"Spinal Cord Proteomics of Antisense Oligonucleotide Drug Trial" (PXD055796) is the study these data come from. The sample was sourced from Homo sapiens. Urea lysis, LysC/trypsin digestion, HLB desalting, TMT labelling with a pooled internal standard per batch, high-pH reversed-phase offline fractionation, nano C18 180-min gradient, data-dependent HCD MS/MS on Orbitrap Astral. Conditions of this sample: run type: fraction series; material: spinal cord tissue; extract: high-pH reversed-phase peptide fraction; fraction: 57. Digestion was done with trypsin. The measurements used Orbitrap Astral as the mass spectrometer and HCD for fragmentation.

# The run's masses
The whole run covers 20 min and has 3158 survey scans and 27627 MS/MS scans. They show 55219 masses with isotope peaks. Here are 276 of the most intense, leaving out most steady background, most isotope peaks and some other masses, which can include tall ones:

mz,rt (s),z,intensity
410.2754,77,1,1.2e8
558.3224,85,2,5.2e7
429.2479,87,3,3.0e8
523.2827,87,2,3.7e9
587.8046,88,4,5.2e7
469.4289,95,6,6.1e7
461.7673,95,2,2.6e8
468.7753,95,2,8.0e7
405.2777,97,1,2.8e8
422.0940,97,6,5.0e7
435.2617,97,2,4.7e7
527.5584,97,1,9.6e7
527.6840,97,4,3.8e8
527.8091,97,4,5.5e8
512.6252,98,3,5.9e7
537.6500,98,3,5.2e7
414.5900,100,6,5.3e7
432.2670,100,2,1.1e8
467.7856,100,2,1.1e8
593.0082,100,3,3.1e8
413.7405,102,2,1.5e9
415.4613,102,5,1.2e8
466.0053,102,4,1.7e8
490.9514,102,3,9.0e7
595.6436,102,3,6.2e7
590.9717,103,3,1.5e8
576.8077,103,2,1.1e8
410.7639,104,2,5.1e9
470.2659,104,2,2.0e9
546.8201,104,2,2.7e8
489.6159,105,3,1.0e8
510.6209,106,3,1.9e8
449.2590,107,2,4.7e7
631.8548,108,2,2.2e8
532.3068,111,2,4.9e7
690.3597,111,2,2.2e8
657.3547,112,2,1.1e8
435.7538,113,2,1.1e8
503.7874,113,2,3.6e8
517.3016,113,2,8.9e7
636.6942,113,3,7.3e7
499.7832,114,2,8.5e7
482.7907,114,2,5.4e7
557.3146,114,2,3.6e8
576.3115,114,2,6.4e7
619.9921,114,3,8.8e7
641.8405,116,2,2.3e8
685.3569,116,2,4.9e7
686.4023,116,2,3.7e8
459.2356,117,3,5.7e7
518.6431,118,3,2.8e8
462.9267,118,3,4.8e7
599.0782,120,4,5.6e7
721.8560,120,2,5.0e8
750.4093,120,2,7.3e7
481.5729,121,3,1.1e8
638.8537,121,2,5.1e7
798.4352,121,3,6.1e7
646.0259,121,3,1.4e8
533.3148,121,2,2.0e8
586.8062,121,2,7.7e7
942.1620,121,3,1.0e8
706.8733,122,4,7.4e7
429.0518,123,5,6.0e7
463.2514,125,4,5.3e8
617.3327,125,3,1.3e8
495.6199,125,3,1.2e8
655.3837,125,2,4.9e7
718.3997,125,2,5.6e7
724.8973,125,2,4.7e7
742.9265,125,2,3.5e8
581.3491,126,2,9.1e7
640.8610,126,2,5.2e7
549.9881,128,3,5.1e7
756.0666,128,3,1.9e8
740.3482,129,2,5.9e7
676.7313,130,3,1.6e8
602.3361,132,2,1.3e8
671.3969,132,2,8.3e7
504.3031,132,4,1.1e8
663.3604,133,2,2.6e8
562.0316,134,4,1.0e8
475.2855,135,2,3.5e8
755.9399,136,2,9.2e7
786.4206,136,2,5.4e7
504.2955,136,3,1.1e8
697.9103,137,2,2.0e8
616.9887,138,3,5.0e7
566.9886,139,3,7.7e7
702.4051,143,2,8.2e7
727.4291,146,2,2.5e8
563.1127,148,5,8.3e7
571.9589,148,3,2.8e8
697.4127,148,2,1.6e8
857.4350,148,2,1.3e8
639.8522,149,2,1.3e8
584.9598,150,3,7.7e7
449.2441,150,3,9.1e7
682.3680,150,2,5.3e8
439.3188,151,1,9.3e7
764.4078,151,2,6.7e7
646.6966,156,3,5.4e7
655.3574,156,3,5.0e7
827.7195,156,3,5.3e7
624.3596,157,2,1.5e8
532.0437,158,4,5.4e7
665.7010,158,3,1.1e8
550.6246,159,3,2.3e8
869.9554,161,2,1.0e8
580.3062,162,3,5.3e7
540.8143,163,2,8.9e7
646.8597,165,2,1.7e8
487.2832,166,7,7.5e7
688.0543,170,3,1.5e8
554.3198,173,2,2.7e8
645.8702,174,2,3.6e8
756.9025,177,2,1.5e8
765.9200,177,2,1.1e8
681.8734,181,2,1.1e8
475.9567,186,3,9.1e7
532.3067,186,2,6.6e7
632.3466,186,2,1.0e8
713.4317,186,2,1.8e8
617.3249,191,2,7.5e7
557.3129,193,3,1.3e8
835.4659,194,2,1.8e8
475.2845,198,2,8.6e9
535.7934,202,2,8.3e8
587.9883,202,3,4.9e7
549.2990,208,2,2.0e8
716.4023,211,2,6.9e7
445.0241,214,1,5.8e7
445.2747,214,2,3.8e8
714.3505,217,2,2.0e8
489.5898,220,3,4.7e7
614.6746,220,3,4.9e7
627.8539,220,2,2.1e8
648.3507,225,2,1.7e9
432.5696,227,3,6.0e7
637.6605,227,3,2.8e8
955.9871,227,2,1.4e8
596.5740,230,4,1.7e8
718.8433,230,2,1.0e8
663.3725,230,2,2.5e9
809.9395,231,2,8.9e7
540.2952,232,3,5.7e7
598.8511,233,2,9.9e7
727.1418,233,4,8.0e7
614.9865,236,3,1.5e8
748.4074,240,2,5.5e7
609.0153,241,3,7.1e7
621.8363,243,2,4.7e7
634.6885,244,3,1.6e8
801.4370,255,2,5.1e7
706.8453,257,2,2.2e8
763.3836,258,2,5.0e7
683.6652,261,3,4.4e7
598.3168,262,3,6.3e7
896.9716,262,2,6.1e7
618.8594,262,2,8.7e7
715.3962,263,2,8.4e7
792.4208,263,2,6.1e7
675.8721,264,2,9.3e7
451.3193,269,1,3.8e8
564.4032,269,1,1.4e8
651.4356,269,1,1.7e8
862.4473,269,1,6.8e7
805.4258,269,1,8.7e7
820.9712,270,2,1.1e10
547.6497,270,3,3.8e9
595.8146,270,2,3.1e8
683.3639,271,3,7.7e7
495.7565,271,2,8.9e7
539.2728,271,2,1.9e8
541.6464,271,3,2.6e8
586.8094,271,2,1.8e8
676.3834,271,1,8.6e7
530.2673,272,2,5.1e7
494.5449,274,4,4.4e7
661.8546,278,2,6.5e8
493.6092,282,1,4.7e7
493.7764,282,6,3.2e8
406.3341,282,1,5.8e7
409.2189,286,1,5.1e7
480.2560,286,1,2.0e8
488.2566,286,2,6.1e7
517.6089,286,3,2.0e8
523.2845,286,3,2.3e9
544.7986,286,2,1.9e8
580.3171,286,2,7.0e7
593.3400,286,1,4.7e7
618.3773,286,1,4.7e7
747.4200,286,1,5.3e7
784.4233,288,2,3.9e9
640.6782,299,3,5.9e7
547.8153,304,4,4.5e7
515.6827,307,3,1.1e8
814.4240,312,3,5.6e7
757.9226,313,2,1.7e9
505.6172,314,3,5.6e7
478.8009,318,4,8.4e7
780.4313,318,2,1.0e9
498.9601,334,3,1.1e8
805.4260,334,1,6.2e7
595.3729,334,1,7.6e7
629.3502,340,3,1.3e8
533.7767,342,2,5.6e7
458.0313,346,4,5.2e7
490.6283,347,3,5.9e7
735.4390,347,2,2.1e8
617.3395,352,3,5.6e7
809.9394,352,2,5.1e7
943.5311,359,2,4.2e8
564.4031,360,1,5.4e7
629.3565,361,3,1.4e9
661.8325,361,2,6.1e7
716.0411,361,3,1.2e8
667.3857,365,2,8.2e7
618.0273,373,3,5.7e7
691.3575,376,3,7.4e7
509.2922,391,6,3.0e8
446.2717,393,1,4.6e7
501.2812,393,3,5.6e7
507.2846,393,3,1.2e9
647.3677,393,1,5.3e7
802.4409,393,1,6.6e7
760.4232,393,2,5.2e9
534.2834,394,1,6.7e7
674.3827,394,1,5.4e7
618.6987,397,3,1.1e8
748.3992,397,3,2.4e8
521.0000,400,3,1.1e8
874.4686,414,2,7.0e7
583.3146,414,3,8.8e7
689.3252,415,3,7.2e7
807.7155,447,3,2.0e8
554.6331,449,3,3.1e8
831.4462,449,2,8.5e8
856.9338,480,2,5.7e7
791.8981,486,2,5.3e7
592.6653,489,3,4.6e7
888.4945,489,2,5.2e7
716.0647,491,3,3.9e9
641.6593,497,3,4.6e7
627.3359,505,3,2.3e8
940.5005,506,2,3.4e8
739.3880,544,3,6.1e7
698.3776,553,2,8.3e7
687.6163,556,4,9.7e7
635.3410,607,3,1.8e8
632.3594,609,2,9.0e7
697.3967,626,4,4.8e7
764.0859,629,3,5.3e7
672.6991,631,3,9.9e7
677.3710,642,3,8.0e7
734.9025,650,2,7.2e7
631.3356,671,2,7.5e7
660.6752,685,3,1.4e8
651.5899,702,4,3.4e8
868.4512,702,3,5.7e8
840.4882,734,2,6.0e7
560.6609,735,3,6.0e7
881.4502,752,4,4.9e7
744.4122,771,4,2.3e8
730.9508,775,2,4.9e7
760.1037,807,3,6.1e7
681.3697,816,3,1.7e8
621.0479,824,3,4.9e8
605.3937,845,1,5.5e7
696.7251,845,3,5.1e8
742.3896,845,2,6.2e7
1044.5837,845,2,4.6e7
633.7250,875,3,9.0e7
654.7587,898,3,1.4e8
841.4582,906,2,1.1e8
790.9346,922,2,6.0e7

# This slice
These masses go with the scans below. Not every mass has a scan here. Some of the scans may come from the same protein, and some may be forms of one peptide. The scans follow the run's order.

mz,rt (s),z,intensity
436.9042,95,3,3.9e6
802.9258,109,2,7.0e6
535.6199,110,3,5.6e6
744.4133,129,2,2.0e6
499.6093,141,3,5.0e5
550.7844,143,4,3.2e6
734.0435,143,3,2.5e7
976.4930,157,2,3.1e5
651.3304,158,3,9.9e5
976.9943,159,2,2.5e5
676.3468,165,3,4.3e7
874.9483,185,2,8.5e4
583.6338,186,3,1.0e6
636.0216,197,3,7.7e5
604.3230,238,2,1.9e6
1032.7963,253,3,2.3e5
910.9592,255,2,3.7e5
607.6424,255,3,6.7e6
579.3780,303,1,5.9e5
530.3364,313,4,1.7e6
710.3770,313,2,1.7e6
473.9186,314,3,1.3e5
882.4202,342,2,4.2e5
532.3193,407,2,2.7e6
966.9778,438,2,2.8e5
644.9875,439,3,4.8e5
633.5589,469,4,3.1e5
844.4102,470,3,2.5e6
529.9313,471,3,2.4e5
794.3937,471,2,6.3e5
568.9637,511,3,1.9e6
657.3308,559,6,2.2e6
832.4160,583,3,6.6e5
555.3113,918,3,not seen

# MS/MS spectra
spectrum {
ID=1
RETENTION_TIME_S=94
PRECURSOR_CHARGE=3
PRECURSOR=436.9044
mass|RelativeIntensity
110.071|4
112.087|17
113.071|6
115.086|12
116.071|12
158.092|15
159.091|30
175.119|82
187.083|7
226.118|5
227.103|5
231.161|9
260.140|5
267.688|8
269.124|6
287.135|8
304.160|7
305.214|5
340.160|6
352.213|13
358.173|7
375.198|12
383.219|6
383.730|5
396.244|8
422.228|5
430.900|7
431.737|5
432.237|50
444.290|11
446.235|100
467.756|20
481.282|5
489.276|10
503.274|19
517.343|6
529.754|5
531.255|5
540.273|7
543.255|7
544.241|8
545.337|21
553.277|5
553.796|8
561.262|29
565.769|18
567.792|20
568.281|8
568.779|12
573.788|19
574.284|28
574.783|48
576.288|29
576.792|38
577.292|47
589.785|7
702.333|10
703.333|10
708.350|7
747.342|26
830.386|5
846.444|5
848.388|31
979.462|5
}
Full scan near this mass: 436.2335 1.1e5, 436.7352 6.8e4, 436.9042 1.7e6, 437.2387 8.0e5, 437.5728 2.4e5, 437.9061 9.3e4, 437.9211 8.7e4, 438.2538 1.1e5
Annotation: 175.119 y1 +R, 304.160 y2 +E, 375.198 y3 +A, 446.235 y4 +A, 561.262 y5 +D, 747.342 y6 +W, 848.388 y7 +T, 231.161 b1++ +[TMTpro]-R, 432.237 b4++ +TWD, 467.756 b5++ +A, 503.274 b6++ +A, 567.792 b7++ +E, 158.092 y1-NH3, 287.135 y2-NH3, 358.173 y3-NH3, 543.255 y5-H2O, 545.337 b2-NH3, 846.444 b4-NH3, 430.900 parent-H2O+++, 112.087 R-NH3 immonium, 159.091 W immonium, 305.214 whole tag
ID: [TMTpro]-RTWDAAER (near certain, 99%)
Protein: Versican core protein (VCAN, P13611)

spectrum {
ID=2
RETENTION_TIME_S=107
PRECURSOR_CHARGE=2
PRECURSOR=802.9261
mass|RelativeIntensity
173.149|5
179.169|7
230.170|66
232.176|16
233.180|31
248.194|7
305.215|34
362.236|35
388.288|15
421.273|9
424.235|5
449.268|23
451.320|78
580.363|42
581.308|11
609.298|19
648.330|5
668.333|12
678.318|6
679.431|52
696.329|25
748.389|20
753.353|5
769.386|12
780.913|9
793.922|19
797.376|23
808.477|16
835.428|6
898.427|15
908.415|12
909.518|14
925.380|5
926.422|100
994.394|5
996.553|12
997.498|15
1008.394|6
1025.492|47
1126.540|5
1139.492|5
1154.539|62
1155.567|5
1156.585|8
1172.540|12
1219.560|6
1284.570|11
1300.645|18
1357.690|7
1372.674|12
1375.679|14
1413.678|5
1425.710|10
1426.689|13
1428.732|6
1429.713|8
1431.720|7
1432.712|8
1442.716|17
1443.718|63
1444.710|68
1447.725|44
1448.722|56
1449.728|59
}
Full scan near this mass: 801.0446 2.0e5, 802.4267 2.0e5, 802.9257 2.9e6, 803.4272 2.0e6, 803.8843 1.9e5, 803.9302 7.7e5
Annotation: 451.320 y1 +K[TMTpro], 580.363 y2 +E, 679.431 y3 +V, 808.477 y4 +E, 909.518 y5 +T, 996.553 y6 +S, 1156.585 y7 +C[Carbamidomethyl], 362.236 b1 +[TMTpro]-G, 449.268 b2 +S, 609.298 b3 +C[Carbamidomethyl], 696.329 b4 +S, 797.376 b5 +T, 926.422 b6 +E, 1025.492 b7 +V, 1154.539 b8 +E, 678.318 b4-H2O, 908.415 b6-H2O, 421.273 a2, 581.308 a3, 668.333 a4, 769.386 a5, 898.427 a6, 997.498 a7, 1126.540 a8, 793.922 parent-H2O++, 305.215 whole tag
ID: [TMTpro]-GSC[Carbamidomethyl]STEVEK[TMTpro] (near certain, 99%)
Protein: V-type proton ATPase subunit G 1 (ATP6V1G1, O75348)

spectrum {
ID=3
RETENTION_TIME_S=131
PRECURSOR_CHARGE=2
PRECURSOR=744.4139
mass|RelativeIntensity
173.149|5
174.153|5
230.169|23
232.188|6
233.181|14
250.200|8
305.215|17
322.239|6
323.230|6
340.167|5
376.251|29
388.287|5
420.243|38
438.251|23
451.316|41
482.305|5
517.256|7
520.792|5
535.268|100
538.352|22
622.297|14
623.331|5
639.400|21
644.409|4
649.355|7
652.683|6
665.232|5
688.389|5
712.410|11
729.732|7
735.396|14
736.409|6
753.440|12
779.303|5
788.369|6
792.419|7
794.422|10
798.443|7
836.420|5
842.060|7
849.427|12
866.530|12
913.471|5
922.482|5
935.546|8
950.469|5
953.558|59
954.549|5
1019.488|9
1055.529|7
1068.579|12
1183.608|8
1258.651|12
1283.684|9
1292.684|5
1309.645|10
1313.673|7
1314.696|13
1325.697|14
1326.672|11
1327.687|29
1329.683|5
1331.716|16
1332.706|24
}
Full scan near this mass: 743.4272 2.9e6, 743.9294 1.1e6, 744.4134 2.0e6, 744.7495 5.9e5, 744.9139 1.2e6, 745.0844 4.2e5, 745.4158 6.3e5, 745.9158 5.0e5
Annotation: 451.316 y1 +K[TMTpro], 538.352 y2 +S, 639.400 y3 +T, 753.440 y4 +N, 866.530 y5 +I, 953.558 y6 +S, 1068.579 y7 +N[Deamidated], 420.243 b1 +[TMTpro]-D, 535.268 b2 +N[Deamidated], 622.297 b3 +S, 735.396 b4 +I, 849.427 b5 +N, 950.469 b6 +T, 736.409 y4-NH3, 935.546 y6-H2O, 517.256 b2-H2O, 1019.488 b7-H2O, 922.482 a6, 305.215 whole tag
ID: [TMTpro]-DN[Deamidated]SINTSK[TMTpro] (near certain, 99%)
Protein: Versican core protein (VCAN, P13611)

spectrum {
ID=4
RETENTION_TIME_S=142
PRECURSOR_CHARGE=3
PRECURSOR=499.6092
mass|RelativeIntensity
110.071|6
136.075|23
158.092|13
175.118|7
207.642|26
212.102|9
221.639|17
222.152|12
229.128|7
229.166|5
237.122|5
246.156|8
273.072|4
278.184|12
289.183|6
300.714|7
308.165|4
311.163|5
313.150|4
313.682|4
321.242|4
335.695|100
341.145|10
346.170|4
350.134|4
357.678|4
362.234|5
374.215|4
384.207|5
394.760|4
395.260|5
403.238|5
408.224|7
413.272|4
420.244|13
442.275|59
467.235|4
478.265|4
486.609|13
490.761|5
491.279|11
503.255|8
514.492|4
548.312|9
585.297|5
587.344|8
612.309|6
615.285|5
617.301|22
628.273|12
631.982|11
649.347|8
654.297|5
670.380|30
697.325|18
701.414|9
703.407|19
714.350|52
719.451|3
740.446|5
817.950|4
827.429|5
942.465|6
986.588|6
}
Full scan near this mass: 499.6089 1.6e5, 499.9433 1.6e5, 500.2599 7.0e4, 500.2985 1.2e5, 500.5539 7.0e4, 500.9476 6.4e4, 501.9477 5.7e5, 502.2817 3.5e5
Annotation: 175.118 y1 +R, 246.156 y2 +A, 374.215 y3 +Q, 503.255 y4 +E, 617.301 y5 +N, 714.350 y6 +P, 357.678 y6++, 827.429 y7 +L, 942.465 y8 +D, 442.275 b1 +[TMTpro]-H, 221.639 b1++, 278.184 b2++ +I, 670.380 b3 +D, 335.695 b3++, 158.092 y1-NH3, 229.128 y2-NH3, 697.325 y6-NH3, 212.102 internal PN, 341.145 internal PNE, 110.071 H immonium
ID: [TMTpro]-HIDLPNEQAR (near certain, 99%)
Protein: 26S proteasome regulatory subunit 10B (PSMC6, P62333)

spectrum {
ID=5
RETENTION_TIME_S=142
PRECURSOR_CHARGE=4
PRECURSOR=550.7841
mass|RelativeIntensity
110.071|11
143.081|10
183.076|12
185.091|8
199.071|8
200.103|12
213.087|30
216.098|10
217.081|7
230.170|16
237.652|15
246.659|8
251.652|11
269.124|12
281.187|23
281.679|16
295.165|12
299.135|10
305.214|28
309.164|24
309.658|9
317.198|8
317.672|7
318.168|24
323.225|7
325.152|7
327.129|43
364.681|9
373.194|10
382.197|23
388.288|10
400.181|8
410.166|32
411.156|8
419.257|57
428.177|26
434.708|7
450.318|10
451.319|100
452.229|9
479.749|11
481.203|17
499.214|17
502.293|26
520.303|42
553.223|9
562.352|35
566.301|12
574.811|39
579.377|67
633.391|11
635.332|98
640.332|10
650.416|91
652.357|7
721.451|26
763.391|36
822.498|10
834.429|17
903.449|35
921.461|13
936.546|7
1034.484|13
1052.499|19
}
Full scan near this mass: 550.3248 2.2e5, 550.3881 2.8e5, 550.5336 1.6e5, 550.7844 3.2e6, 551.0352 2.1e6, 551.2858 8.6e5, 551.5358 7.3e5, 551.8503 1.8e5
Annotation: 451.319 y1 +K[TMTpro], 579.377 y2 +Q, 650.416 y3 +A, 721.451 y4 +A, 822.498 y5 +T, 936.546 y6 +N, 574.811 y8++ +PD, 640.332 y9++ +M, 419.257 b1 +[TMTpro]-N, 520.303 b2 +T, 635.332 b3 +D, 763.391 b4 +Q, 834.429 b5 +A, 921.461 b6 +S, 1052.499 b7 +M, 562.352 y2-NH3, 281.679 y2-NH3++, 633.391 y3-NH3, 317.198 y3-NH3++, 566.301 y8-NH3++, 502.293 b2-H2O, 903.449 b6-H2O, 1034.484 b7-H2O, 143.081 internal AA, 185.091 internal PD-CO, 199.071 internal TD-H2O, 200.103 internal QA, 213.087 internal PD, 216.098 internal NT, 217.081 internal TD, 327.129 internal PDN, 428.177 internal PDNT, 499.214 internal PDNTA, 305.214 whole tag
ID: [TMTpro]-NTDQASMPDNTAAQK[TMTpro] (near certain, 99%)
Protein: Myosin-11 (MYH11, P35749) (or a close relative)

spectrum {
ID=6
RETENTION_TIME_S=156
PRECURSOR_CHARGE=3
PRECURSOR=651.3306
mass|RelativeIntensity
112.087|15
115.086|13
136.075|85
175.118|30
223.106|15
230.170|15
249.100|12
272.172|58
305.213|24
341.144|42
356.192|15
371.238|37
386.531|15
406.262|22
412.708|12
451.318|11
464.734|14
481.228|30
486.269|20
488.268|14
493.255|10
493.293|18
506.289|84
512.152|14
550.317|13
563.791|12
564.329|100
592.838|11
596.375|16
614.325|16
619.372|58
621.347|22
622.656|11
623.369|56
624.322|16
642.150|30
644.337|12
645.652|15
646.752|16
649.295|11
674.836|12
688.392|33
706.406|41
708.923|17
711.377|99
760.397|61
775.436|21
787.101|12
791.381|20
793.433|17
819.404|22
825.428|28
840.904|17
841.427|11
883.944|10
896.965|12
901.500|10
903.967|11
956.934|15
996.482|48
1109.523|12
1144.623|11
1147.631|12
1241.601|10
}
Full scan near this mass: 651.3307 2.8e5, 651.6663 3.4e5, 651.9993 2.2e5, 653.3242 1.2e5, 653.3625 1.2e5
Annotation: 175.118 y1 +R, 272.172 y2 +P, 371.238 y3 +V, 486.269 y4 +D, 614.325 y5 +Q, 711.377 y6 +P, 356.192 y6++, 825.428 y7 +N, 996.482 y9 +GN, 506.289 b3 +[TMTpro]-GSG, 619.372 b4 +I, 706.406 b5 +S, 793.433 b6 +S, 1241.601 b10, 688.392 b5-H2O, 775.436 b6-H2O, 645.652 parent-NH3+++, 341.144 internal PQD, 112.087 R-NH3 immonium, 136.075 Y immonium, 305.213 whole tag
ID: [TMTpro]-GSGISSYGNNPQDVPR (near certain, 99%)
Protein: Ectonucleoside triphosphate diphosphohydrolase 3 (ENTPD3, O75355)

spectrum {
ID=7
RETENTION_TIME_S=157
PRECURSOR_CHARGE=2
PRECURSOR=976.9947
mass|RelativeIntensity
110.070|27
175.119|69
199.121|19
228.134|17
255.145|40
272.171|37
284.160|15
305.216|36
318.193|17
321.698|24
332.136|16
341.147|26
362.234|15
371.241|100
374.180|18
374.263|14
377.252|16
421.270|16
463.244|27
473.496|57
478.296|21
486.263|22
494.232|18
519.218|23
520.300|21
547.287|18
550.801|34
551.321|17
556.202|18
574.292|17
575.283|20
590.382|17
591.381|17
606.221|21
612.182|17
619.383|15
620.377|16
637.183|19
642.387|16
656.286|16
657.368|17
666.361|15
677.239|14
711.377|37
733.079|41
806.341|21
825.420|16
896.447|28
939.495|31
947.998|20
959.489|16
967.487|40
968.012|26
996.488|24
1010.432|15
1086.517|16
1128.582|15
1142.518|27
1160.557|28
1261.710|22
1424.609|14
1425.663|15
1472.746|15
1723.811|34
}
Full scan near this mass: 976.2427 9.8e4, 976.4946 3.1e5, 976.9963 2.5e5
Annotation: 175.119 y1 +R, 272.171 y2 +P, 371.241 y3 +V, 486.263 y4 +D, 711.377 y6 +PQ, 825.420 y7 +N, 996.488 y9 +GN, 362.234 b1 +[TMTpro]-G, 619.383 b4 +SGI, 255.145 y2-NH3, 1142.518 y10-NH3, 421.270 a2, 478.296 a3, 591.381 a4, 967.487 parent-H2O++, 341.147 internal PQD, 305.216 whole tag
ID: [TMTpro]-GSGISSYGNNPQDVPR as its M+1 isotope (near certain, 99%)
Protein: Ectonucleoside triphosphate diphosphohydrolase 3 (ENTPD3, O75355)

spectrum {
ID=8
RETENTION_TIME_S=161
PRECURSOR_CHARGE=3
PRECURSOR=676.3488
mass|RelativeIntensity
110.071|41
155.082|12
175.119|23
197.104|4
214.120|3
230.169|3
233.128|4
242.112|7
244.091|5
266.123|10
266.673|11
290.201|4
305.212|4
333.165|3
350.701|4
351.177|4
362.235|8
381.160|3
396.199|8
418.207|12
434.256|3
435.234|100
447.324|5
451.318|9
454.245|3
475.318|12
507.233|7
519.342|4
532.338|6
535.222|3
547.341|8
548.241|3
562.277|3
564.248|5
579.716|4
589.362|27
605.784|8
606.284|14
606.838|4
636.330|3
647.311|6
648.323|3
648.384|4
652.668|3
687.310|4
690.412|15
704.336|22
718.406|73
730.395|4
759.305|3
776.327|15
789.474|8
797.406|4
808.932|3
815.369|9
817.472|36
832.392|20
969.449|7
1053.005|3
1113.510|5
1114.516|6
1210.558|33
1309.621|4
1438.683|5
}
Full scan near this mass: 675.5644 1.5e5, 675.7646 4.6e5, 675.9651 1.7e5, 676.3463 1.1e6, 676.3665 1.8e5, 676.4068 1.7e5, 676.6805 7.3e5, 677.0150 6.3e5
Annotation: 175.119 y1 +R, 435.234 y3 +PY, 647.311 y5 +PD, 704.336 y6 +G, 832.392 y7 +Q, 969.449 y8 +H, 1113.510 y10 +GS, 1210.558 y11 +P, 605.784 y11++, 1309.621 y12 +V, 1438.683 y13 +E, 362.235 b1 +[TMTpro]-G, 475.318 b2 +L, 532.338 b3 +G, 589.362 b4 +G, 718.406 b5 +E, 817.472 b6 +V, 418.207 y3-NH3, 687.310 y6-NH3, 815.369 y7-NH3, 447.324 a2, 690.412 a5, 789.474 a6, 155.082 internal PG, 242.112 internal PGS, 244.091 internal GGE, 266.123 internal HQ, 507.233 internal PGSHQ, 564.248 internal PGSHQG, 110.071 H immonium, 305.212 whole tag, 1114.516 y10 iso1
ID: [TMTpro]-GLGGEVPGSHQGPDPYR (near certain, 99%)
Protein: Transmembrane protein 205 (TMEM205, Q6UW68)

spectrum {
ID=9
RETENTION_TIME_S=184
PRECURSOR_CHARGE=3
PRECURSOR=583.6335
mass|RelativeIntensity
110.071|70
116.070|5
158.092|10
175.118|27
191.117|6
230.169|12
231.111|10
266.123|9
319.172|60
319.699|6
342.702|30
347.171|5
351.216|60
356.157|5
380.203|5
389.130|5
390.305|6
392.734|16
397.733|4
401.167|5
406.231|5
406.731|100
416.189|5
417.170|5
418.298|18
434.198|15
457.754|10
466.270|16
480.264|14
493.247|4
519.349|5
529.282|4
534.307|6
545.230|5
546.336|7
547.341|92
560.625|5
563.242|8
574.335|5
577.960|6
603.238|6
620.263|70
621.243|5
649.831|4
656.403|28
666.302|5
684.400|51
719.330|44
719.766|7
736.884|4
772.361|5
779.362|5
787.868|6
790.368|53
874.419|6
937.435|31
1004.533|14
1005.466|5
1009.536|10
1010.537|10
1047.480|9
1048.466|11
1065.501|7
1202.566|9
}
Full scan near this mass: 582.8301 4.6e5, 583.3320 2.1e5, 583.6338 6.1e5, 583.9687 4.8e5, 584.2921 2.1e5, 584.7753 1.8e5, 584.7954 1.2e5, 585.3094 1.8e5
Annotation: 175.118 y1 +R, 319.172 y3 +SG, 434.198 y4 +D, 563.242 y5 +E, 620.263 y6 +G, 719.330 y7 +V, 790.368 y8 +A, 937.435 y9 +F, 1065.501 y10 +Q, 666.302 y12++ +EH, 418.298 b1 +[TMTpro]-L, 547.341 b2 +E, 684.400 b3 +H, 342.702 b3++, 406.731 b4++ +Q, 480.264 b5++ +F, 158.092 y1-NH3, 416.189 y4-H2O, 417.170 y4-NH3, 545.230 y5-H2O, 603.238 y6-NH3, 772.361 y8-H2O, 1047.480 y10-H2O, 1048.466 y10-NH3, 649.831 b9-NH3++, 390.305 a1, 519.349 a2, 656.403 a3, 577.960 parent-NH3+++, 266.123 internal HQ, 347.171 internal QFA, 389.130 internal GEDS, 401.167 internal VGED, 110.071 H immonium
ID: [TMTpro]-LEHQFAVGEDSGR (near certain, 99%)
Protein: Lysosomal alpha-mannosidase (MAN2B1, O00754)

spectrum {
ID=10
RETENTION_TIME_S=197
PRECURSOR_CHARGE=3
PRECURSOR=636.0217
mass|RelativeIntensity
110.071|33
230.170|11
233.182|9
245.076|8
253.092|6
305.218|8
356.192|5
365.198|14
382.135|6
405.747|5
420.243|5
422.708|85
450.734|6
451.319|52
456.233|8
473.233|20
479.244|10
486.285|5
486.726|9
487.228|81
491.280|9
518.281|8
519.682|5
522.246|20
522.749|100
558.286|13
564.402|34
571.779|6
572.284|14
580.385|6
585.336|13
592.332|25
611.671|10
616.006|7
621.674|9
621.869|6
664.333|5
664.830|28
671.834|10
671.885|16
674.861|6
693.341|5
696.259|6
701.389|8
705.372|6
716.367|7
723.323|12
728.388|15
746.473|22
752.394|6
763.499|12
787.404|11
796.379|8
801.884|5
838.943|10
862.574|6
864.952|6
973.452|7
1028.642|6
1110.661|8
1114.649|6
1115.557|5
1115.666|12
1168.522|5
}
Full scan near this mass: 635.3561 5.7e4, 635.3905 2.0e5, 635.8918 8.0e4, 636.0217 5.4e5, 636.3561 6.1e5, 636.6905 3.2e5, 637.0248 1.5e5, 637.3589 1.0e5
Annotation: 451.319 y1 +K[TMTpro], 564.402 y2 +L, 763.499 y4 +QA, 862.574 y5 +V, 420.243 b1 +[TMTpro]-D, 491.280 b2 +A, 592.332 b3 +T, 365.198 b4++ +H, 422.708 b5++ +D, 973.452 b6 +E, 487.228 b6++, 522.749 b7++ +A, 572.284 b8++ +V, 671.834 b10++ +QA, 746.473 y4-NH3, 356.192 b4-H2O++, 245.076 internal DE, 253.092 internal HD, 382.135 internal HDE, 110.071 H immonium
ID: [TMTpro]-DATHDEAVQALK[TMTpro] (near certain, 99%)
Protein: Beta-1-syntrophin (SNTB1, Q13884)

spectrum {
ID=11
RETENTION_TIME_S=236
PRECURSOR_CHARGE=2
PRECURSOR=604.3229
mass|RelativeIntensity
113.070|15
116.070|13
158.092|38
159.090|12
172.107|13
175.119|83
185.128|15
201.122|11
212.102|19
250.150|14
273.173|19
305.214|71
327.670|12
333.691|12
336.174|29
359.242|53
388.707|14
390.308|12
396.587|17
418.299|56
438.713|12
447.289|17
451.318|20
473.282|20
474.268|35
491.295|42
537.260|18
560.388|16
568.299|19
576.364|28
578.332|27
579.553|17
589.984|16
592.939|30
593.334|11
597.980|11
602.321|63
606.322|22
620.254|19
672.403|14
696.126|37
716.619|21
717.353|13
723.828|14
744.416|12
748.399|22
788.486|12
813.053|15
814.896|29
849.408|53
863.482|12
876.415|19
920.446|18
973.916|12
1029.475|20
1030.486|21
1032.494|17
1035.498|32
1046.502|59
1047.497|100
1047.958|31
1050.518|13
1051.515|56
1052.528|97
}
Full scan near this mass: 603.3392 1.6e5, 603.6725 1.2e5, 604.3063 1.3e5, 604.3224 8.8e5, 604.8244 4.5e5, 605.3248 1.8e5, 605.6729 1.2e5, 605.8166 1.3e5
Annotation: 175.119 y1 +R, 359.242 y3 +LA, 474.268 y4 +D, 717.353 y6 +QD, 491.295 b1 +[TMTpro]-W, 849.408 b4 +QDD, 158.092 y1-NH3, 159.090 W immonium, 305.214 whole tag
ID: [TMTpro]-WQDDLAR (long shot, 25%); alternatively something else (likely, 75%)
Protein: LIM and calponin homology domains-containing protein 1 (LIMCH1, Q9UPQ0), if the peptide is right

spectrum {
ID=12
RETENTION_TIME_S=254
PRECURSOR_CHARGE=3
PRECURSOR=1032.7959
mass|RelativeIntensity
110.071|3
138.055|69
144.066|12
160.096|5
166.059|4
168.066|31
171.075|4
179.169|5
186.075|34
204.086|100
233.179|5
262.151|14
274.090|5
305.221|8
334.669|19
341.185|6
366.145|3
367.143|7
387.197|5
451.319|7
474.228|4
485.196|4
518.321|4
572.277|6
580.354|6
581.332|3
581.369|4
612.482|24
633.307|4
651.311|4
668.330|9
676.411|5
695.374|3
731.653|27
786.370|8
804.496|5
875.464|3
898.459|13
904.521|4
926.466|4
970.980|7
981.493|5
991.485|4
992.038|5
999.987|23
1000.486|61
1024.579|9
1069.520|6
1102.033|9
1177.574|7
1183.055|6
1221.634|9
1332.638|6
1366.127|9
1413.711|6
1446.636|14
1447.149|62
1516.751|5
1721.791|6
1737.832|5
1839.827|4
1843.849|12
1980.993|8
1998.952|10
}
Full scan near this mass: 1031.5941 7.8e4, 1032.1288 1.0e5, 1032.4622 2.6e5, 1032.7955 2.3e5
Annotation: 262.151 y2 +SR, 474.228 y4 +PD, 668.330 y6 +PP, 334.669 y6++, 581.332 b2 +[TMTpro]-FE, 695.374 b3 +N, 981.493 b6 +QTG, 651.311 y6-NH3, 1516.751 b11-H2O, 138.055 HexNAc fragment, 144.066 HexNAc fragment, 168.066 HexNAc-2H2O, 186.075 HexNAc-H2O, 204.086 HexNAc, 366.145 HexHexNAc, 898.459 Y0++, 999.987 Y1++, 1998.952 Y1, 1000.486 Y1++ iso1
ID: [TMTpro]-FEN[Glycan:HexNAc4Hex3]QTGFPPPDSR as its M+2 isotope (very likely, 90%)
Protein: Versican core protein (VCAN, P13611)

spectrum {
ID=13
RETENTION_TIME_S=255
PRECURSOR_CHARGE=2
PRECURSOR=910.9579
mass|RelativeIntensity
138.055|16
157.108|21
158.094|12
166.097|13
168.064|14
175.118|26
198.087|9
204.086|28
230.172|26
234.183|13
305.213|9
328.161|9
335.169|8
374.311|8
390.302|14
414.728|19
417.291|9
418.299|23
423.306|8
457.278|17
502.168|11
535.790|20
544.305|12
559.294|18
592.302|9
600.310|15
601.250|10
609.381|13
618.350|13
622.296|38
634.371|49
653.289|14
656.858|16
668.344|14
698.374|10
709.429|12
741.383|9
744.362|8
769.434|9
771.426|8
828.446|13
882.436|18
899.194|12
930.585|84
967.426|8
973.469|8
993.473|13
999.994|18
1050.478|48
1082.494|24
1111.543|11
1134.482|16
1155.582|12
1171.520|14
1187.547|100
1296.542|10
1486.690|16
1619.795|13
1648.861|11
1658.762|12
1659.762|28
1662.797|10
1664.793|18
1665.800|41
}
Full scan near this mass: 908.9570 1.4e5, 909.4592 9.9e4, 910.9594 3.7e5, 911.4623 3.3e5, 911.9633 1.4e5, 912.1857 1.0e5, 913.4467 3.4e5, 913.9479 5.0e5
Annotation: 175.118 y1 +R, 622.296 y5, 993.473 y8 +LEE, 1050.478 y9 +G, 1187.547 y10 +H, 418.299 b1 +[TMTpro]-L, 634.371 b3 +TD, 771.426 b4 +H, 828.446 b5 +G, 535.790 b7++ +LE, 600.310 b8++ +E, 656.858 b9++ +I, 157.108 y1-H2O, 158.094 y1-NH3, 390.302 a1, 305.213 whole tag
ID: [TMTpro]-LTDHGLEEISSC[Carbamidomethyl]R (near certain, 99%)
Protein: STAM-binding protein (STAMBP, O95630)

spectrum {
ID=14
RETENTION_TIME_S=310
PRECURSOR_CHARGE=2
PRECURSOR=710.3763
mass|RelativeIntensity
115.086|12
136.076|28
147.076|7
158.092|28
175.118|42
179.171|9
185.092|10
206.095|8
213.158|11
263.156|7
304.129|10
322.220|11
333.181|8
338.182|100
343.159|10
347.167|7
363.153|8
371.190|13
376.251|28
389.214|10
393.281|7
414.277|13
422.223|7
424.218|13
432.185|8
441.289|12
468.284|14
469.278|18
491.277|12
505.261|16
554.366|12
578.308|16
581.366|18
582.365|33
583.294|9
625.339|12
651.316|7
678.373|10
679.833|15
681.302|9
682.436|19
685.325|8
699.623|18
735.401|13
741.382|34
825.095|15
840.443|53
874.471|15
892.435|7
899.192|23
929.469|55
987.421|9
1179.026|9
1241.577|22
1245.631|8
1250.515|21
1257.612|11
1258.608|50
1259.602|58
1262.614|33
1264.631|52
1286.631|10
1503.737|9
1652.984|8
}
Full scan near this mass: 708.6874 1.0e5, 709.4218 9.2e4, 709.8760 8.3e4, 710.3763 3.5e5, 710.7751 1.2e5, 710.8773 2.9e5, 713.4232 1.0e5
Annotation: 175.118 y1 +R, 338.182 y2 +Y, 929.469 y7, 376.251 b1 +[TMTpro]-A, 491.277 b2 +D, 578.308 b3 +S, 741.382 b4 +Y, 840.443 b5 +V, 1245.631 b8 +LEY, 158.092 y1-NH3, 505.261 internal YVLE, 136.076 Y immonium
ID: [TMTpro]-ADSYVLEYR (near certain, 99%)
Protein: E3 ubiquitin-protein ligase TRIM36 (TRIM36, Q9NQ86)

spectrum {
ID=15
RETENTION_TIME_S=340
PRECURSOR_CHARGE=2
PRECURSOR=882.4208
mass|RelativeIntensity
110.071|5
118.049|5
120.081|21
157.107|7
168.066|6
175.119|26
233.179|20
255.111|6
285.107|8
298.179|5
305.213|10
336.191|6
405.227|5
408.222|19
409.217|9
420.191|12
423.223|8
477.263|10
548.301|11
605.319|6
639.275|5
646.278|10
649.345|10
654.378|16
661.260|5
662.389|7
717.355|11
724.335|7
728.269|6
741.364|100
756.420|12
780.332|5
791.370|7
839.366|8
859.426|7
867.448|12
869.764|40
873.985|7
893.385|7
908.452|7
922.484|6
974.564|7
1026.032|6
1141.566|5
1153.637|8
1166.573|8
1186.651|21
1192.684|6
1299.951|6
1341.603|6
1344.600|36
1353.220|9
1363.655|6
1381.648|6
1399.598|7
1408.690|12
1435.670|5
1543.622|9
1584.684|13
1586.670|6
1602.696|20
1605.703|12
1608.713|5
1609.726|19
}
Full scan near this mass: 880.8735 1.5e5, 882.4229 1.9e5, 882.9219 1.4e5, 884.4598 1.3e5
Annotation: 175.119 y1 +R, 741.364 y6, 1344.600 y12, 477.263 b2 +[TMTpro]-N[Deamidated]G, 548.301 b3 +A, 649.345 b4 +T, 908.452 b6 +C[Carbamidomethyl]V, 1341.603 b10, 157.107 y1-H2O, 405.227 y3-H2O, 724.335 y6-NH3, 839.366 y7-NH3, 420.191 y7-NH3++, 791.370 b5-H2O, 120.081 F immonium, 305.213 whole tag
ID: [TMTpro]-N[Deamidated]GATC[Carbamidomethyl]VDGFNTFR (near certain, 99%)
Protein: Versican core protein (VCAN, P13611)

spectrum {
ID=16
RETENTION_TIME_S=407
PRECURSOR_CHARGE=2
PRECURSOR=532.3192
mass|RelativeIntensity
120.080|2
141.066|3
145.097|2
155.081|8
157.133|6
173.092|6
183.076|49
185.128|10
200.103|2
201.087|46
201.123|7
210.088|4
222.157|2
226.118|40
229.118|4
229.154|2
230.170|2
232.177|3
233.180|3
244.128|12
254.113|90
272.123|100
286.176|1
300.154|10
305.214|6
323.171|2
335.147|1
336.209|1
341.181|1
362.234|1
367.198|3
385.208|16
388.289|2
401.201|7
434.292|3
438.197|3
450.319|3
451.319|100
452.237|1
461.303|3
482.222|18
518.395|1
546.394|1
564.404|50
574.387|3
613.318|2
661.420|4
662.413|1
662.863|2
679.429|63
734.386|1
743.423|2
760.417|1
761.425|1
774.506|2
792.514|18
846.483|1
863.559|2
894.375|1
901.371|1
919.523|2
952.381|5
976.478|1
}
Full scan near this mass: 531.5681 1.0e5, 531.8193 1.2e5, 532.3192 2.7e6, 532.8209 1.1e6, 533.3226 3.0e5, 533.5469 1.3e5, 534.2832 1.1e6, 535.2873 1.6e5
Annotation: 451.319 y1 +K[TMTpro], 564.404 y2 +I, 679.429 y3 +D, 792.514 y4 +L, 863.559 y5 +A, 201.087 b2 +[Acetyl]-GT, 272.123 b3 +A, 385.208 b4 +L, 613.318 b6 +DI, 434.292 y1-NH3, 546.394 y2-H2O, 661.420 y3-H2O, 774.506 y4-H2O, 183.076 b2-H2O, 254.113 b3-H2O, 367.198 b4-H2O, 482.222 b5-H2O, 173.092 a2, 244.128 a3, 157.133 internal AL-CO, 185.128 internal AL, 201.123 internal LD-CO, 229.118 internal LD, 286.176 internal TAL, 300.154 internal ALD, 401.201 internal TALD, 305.214 whole tag
ID: [Acetyl]-GTALDIK[TMTpro] (near certain, 99%)
Protein: Vacuolar protein sorting-associated protein 26C (VPS26C, O14972)

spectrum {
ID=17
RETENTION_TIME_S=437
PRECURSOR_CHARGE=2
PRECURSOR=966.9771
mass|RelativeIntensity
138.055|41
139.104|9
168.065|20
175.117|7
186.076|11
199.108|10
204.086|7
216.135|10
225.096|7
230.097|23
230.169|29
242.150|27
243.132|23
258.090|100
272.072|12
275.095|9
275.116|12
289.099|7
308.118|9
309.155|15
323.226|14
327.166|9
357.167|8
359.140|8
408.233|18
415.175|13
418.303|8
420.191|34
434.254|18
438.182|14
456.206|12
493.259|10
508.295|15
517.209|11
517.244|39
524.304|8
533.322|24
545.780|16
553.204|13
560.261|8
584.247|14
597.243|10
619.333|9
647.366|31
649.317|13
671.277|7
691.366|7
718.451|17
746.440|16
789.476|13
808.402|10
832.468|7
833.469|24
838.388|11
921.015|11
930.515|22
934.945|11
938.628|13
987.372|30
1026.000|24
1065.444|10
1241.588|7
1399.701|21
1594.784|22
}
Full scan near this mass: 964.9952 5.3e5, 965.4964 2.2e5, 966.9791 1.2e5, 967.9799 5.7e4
Annotation: 420.191 y3 +C[Carbamidomethyl]QL, 517.244 y4 +P, 434.254 b1 +[TMTpro]-E, 533.322 b2 +V, 647.366 b3 +N, 746.440 b4 +V, 833.469 b5 +S, 930.515 b6 +P, 242.150 y2-H2O, 243.132 y2-NH3, 1399.701 b10-NH3, 309.155 internal PTQ-H2O, 327.166 internal PTQ, 359.140 internal C[Carbamidomethyl]PT, 584.247 internal PC[Carbamidomethyl]PTQ
ID: [TMTpro]-EVNVSPC[Carbamidomethyl]PTQPC[Carbamidomethyl]QL (near certain, 99%)
Protein: NPC intracellular cholesterol transporter 2 (NPC2, P61916)

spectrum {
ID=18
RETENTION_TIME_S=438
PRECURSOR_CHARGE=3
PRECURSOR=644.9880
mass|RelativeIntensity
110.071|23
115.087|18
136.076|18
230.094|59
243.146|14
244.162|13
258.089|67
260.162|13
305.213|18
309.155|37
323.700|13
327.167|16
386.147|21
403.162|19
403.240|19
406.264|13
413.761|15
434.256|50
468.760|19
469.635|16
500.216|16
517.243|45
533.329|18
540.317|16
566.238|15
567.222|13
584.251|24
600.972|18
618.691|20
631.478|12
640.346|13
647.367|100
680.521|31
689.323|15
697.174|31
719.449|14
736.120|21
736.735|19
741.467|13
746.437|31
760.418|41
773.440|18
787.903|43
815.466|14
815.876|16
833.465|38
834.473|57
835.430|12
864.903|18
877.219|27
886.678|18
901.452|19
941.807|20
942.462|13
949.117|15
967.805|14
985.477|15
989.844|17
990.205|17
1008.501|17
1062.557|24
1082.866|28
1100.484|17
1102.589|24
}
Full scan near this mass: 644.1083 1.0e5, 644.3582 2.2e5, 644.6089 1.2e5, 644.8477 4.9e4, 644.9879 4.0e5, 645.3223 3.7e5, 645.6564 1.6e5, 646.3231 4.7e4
Same neutral mass as scan 17, at another charge and at about the same time. Recurring here: that scan's b1, b2, b3, b4, b5 and y4.
Annotation: 260.162 y2 +QL, 517.243 y4 +PC[Carbamidomethyl], 1100.484 y9, 434.256 b1 +[TMTpro]-E, 533.329 b2 +V, 647.367 b3 +N, 746.437 b4 +V, 833.465 b5 +S, 403.162 y3-NH3, 500.216 y4-NH3, 406.264 a1, 309.155 internal PTQ-H2O, 327.167 internal PTQ, 386.147 internal QPC[Carbamidomethyl], 584.251 internal PC[Carbamidomethyl]PTQ, 305.213 whole tag
ID: [TMTpro]-EVNVSPC[Carbamidomethyl]PTQPC[Carbamidomethyl]QL (near certain, 99%)
Protein: NPC intracellular cholesterol transporter 2 (NPC2, P61916)

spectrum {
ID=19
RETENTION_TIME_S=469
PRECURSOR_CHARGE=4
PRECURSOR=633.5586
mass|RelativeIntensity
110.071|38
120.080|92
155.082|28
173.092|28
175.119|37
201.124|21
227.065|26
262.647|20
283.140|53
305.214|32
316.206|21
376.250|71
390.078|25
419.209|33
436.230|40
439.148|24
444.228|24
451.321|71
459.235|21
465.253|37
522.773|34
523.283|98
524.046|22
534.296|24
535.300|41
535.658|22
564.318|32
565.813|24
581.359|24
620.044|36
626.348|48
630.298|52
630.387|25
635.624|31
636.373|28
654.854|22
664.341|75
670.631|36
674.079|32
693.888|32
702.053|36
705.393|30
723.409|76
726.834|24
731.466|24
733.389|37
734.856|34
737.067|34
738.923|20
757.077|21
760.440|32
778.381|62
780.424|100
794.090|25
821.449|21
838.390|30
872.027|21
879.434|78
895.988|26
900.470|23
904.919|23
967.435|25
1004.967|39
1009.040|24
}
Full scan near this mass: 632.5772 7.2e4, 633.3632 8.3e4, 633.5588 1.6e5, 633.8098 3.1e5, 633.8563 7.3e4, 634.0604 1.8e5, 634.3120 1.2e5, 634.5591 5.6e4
Annotation: 175.119 y1 +R, 436.230 y3 +NF, 535.300 y4 +V, 664.341 y5 +E, 778.381 y6 +N, 879.434 y7 +T, 904.919 y16++, 1004.967 y18++ +LS, 376.250 b1 +[TMTpro]-A, 523.283 b2 +M[Oxidation], 636.373 b3 +L, 723.409 b4 +S, 780.424 b5 +G, 419.209 y3-NH3, 726.834 y12-NH3++, 705.393 b4-H2O, 155.082 internal GP, 201.124 internal LS, 283.140 internal PGQ, 120.080 F immonium, 305.214 whole tag
ID: [TMTpro]-AM[Oxidation]LSGPGQFAENETNEVNFR (near certain, 99%)
Protein: Elongin-C (ELOC, Q15369)

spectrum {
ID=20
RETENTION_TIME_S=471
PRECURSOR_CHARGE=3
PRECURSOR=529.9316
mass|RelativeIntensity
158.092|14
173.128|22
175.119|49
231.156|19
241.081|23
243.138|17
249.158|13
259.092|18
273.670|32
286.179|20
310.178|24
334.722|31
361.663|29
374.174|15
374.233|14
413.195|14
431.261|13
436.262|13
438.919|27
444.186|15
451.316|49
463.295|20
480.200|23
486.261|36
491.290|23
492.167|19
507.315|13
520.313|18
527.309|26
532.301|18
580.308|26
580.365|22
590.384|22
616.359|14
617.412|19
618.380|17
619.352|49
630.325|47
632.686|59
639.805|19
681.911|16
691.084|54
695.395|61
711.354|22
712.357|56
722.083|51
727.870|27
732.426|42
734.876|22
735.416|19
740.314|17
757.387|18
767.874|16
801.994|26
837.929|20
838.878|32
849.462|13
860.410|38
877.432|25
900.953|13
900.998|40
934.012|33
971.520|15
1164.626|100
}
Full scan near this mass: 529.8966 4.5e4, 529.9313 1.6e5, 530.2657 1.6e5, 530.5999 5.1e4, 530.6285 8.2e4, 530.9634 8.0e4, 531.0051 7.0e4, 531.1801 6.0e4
Annotation: 175.119 y1 +R, 580.308 y4 +ELY, 711.354 y5 +M, 491.290 b1 +[TMTpro]-W, 619.352 b2 +Q, 877.432 b4 +EE, 158.092 y1-NH3, 860.410 b4-NH3, 463.295 a1
ID: [TMTpro]-WQEEMELYR (near certain, 98%)
Protein: Apolipoprotein A-I (APOA1, P02647)

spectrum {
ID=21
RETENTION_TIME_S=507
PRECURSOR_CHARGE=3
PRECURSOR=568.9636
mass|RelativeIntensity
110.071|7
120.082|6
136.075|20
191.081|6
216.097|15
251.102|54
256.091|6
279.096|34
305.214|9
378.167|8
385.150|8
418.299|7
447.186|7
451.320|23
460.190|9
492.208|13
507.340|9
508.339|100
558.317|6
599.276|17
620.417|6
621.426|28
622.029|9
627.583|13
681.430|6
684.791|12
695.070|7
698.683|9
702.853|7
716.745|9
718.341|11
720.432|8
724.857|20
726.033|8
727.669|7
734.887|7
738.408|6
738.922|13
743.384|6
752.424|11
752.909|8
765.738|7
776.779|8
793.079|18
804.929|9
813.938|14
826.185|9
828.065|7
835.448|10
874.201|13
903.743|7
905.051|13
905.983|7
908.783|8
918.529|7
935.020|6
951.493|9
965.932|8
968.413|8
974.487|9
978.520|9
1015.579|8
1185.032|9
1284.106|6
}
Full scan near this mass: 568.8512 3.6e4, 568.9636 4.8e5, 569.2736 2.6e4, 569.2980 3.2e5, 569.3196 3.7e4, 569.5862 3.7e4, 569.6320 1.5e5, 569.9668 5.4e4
Annotation: 451.320 y1 +K[TMTpro], 508.339 y2 +G, 621.426 y3 +L, 279.096 b2 +DY, 378.167 b3 +V, 447.186 b4-H2O, 251.102 a2, 216.097 internal GSA, 492.208 internal SQFE, 120.082 F immonium, 136.075 Y immonium, 305.214 whole tag
ID: DYVSQFEGSALGK[TMTpro] (likely, 80%); alternatively something else (long shot, 20%)
Protein: Apolipoprotein A-I (APOA1, P02647), if the peptide is right

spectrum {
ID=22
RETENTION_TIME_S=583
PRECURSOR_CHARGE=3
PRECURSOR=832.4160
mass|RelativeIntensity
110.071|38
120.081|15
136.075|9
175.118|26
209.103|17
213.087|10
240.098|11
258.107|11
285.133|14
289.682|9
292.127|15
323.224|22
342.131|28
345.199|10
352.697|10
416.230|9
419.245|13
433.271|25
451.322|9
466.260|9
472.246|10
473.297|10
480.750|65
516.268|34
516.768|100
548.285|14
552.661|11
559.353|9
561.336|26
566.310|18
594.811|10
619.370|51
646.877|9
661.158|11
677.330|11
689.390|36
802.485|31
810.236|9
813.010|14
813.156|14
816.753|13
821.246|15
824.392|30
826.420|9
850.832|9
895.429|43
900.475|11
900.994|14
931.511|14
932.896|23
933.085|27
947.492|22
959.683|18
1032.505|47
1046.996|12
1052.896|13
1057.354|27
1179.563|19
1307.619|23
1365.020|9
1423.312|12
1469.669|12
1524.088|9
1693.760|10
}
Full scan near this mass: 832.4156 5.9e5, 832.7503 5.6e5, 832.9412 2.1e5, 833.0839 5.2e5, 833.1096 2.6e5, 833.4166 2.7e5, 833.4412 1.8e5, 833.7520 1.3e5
Annotation: 175.118 y1 +R, 419.245 y3 +MI, 548.285 y4 +E, 677.330 y5 +E, 824.392 y6 +F, 895.429 y7 +A, 1032.505 y8 +H, 1179.563 y9 +F, 1307.619 y10 +Q, 1693.760 y13 +EQE, 433.271 b1 +[TMTpro]-Q, 561.336 b2 +Q, 689.390 b3 +Q, 802.485 b4 +L, 931.511 b5 +E, 826.420 parent-H2O+++, 110.071 H immonium, 120.081 F immonium
ID: [TMTpro]-QQQLEQEQFHAFEEMIR (near certain, 99%)
Protein: STAM-binding protein (STAMBP, O95630)

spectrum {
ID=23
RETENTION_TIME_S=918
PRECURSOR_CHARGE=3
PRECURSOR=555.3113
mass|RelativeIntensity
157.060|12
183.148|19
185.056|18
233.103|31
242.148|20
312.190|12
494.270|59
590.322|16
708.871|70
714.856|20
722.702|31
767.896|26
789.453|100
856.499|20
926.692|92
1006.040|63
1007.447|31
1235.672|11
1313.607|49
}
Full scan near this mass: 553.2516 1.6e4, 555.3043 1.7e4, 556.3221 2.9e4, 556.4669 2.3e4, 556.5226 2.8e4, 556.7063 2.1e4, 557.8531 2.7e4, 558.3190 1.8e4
Annotation: 494.270 y7++, 789.453 b4
ID: [TMTpro]-ELEIEERERR as its M+1 isotope (long shot, 35%); alternatively something else (likely, 65%)
Protein: Eukaryotic translation initiation factor 3 subunit A (EIF3A, Q14152), if the peptide is right

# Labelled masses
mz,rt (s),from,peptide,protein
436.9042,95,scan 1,[TMTpro]-RTWDAAER,VCAN
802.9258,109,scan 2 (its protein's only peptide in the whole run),[TMTpro]-GSC[Carbamidomethyl]STEVEK[TMTpro],ATP6V1G1 (rests on one peptide)
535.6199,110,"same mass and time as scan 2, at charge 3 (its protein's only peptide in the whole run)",[TMTpro]-GSC[Carbamidomethyl]STEVEK[TMTpro],ATP6V1G1 (rests on one peptide)
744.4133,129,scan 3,[TMTpro]-DN[Deamidated]SINTSK[TMTpro],VCAN
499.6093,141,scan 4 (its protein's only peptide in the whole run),[TMTpro]-HIDLPNEQAR,PSMC6 (rests on one peptide)
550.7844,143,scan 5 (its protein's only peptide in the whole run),[TMTpro]-NTDQASMPDNTAAQK[TMTpro],MYH11 (or a close relative) (rests on one peptide)
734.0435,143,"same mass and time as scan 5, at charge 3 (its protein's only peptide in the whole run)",[TMTpro]-NTDQASMPDNTAAQK[TMTpro],MYH11 (or a close relative) (rests on one peptide)
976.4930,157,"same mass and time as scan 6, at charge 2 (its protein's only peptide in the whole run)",[TMTpro]-GSGISSYGNNPQDVPR,ENTPD3 (rests on one peptide)
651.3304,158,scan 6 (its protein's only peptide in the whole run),[TMTpro]-GSGISSYGNNPQDVPR,ENTPD3 (rests on one peptide)
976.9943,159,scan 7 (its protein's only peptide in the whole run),[TMTpro]-GSGISSYGNNPQDVPR as its M+1 isotope,ENTPD3 (rests on one peptide)
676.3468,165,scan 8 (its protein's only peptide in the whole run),[TMTpro]-GLGGEVPGSHQGPDPYR,TMEM205 (rests on one peptide)
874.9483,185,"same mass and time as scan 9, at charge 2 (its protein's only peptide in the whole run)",[TMTpro]-LEHQFAVGEDSGR,MAN2B1 (rests on one peptide)
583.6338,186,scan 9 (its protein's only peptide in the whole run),[TMTpro]-LEHQFAVGEDSGR,MAN2B1 (rests on one peptide)
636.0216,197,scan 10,[TMTpro]-DATHDEAVQALK[TMTpro],SNTB1
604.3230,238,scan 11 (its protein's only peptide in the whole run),[TMTpro]-WQDDLAR (only a guess),"LIMCH1, if the peptide is right (rests on one peptide)"
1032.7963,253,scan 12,[TMTpro]-FEN[Glycan:HexNAc4Hex3]QTGFPPPDSR as its M+2 isotope,VCAN
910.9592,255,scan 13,[TMTpro]-LTDHGLEEISSC[Carbamidomethyl]R,STAMBP
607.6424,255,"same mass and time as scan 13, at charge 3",[TMTpro]-LTDHGLEEISSC[Carbamidomethyl]R,STAMBP
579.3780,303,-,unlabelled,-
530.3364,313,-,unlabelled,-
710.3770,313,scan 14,[TMTpro]-ADSYVLEYR,TRIM36
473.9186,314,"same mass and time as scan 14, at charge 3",[TMTpro]-ADSYVLEYR,TRIM36
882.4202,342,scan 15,[TMTpro]-N[Deamidated]GATC[Carbamidomethyl]VDGFNTFR,VCAN
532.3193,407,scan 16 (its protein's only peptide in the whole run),[Acetyl]-GTALDIK[TMTpro],VPS26C (rests on one peptide)
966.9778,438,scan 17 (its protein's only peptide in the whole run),[TMTpro]-EVNVSPC[Carbamidomethyl]PTQPC[Carbamidomethyl]QL,NPC2 (rests on one peptide)
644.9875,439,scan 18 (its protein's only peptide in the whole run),[TMTpro]-EVNVSPC[Carbamidomethyl]PTQPC[Carbamidomethyl]QL,NPC2 (rests on one peptide)
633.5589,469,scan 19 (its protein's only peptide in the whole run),[TMTpro]-AM[Oxidation]LSGPGQFAENETNEVNFR,ELOC (rests on one peptide)
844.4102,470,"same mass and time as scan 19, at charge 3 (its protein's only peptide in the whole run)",[TMTpro]-AM[Oxidation]LSGPGQFAENETNEVNFR,ELOC (rests on one peptide)
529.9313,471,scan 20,[TMTpro]-WQEEMELYR,APOA1
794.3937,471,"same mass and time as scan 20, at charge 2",[TMTpro]-WQEEMELYR,APOA1
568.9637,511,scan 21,DYVSQFEGSALGK[TMTpro] (uncertain),"APOA1, if the peptide is right"
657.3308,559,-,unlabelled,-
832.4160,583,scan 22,[TMTpro]-QQQLEQEQFHAFEEMIR,STAMBP
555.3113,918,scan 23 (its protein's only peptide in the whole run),[TMTpro]-ELEIEERERR as its M+1 isotope (only a guess),"EIF3A, if the peptide is right (rests on one peptide)"

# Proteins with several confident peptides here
- Scans 1, 3, 12 and 15: 4 peptides of Versican core protein (VCAN, P13611). These scans cover residues 328-340, 3138-3150, 3188-3195 and 3375-3382 of its 3396 residues.
- Scans 13 and 22: 2 peptides of STAM-binding protein (STAMBP, O95630). These scans cover residues 154-170 and 379-391 of its 424 residues.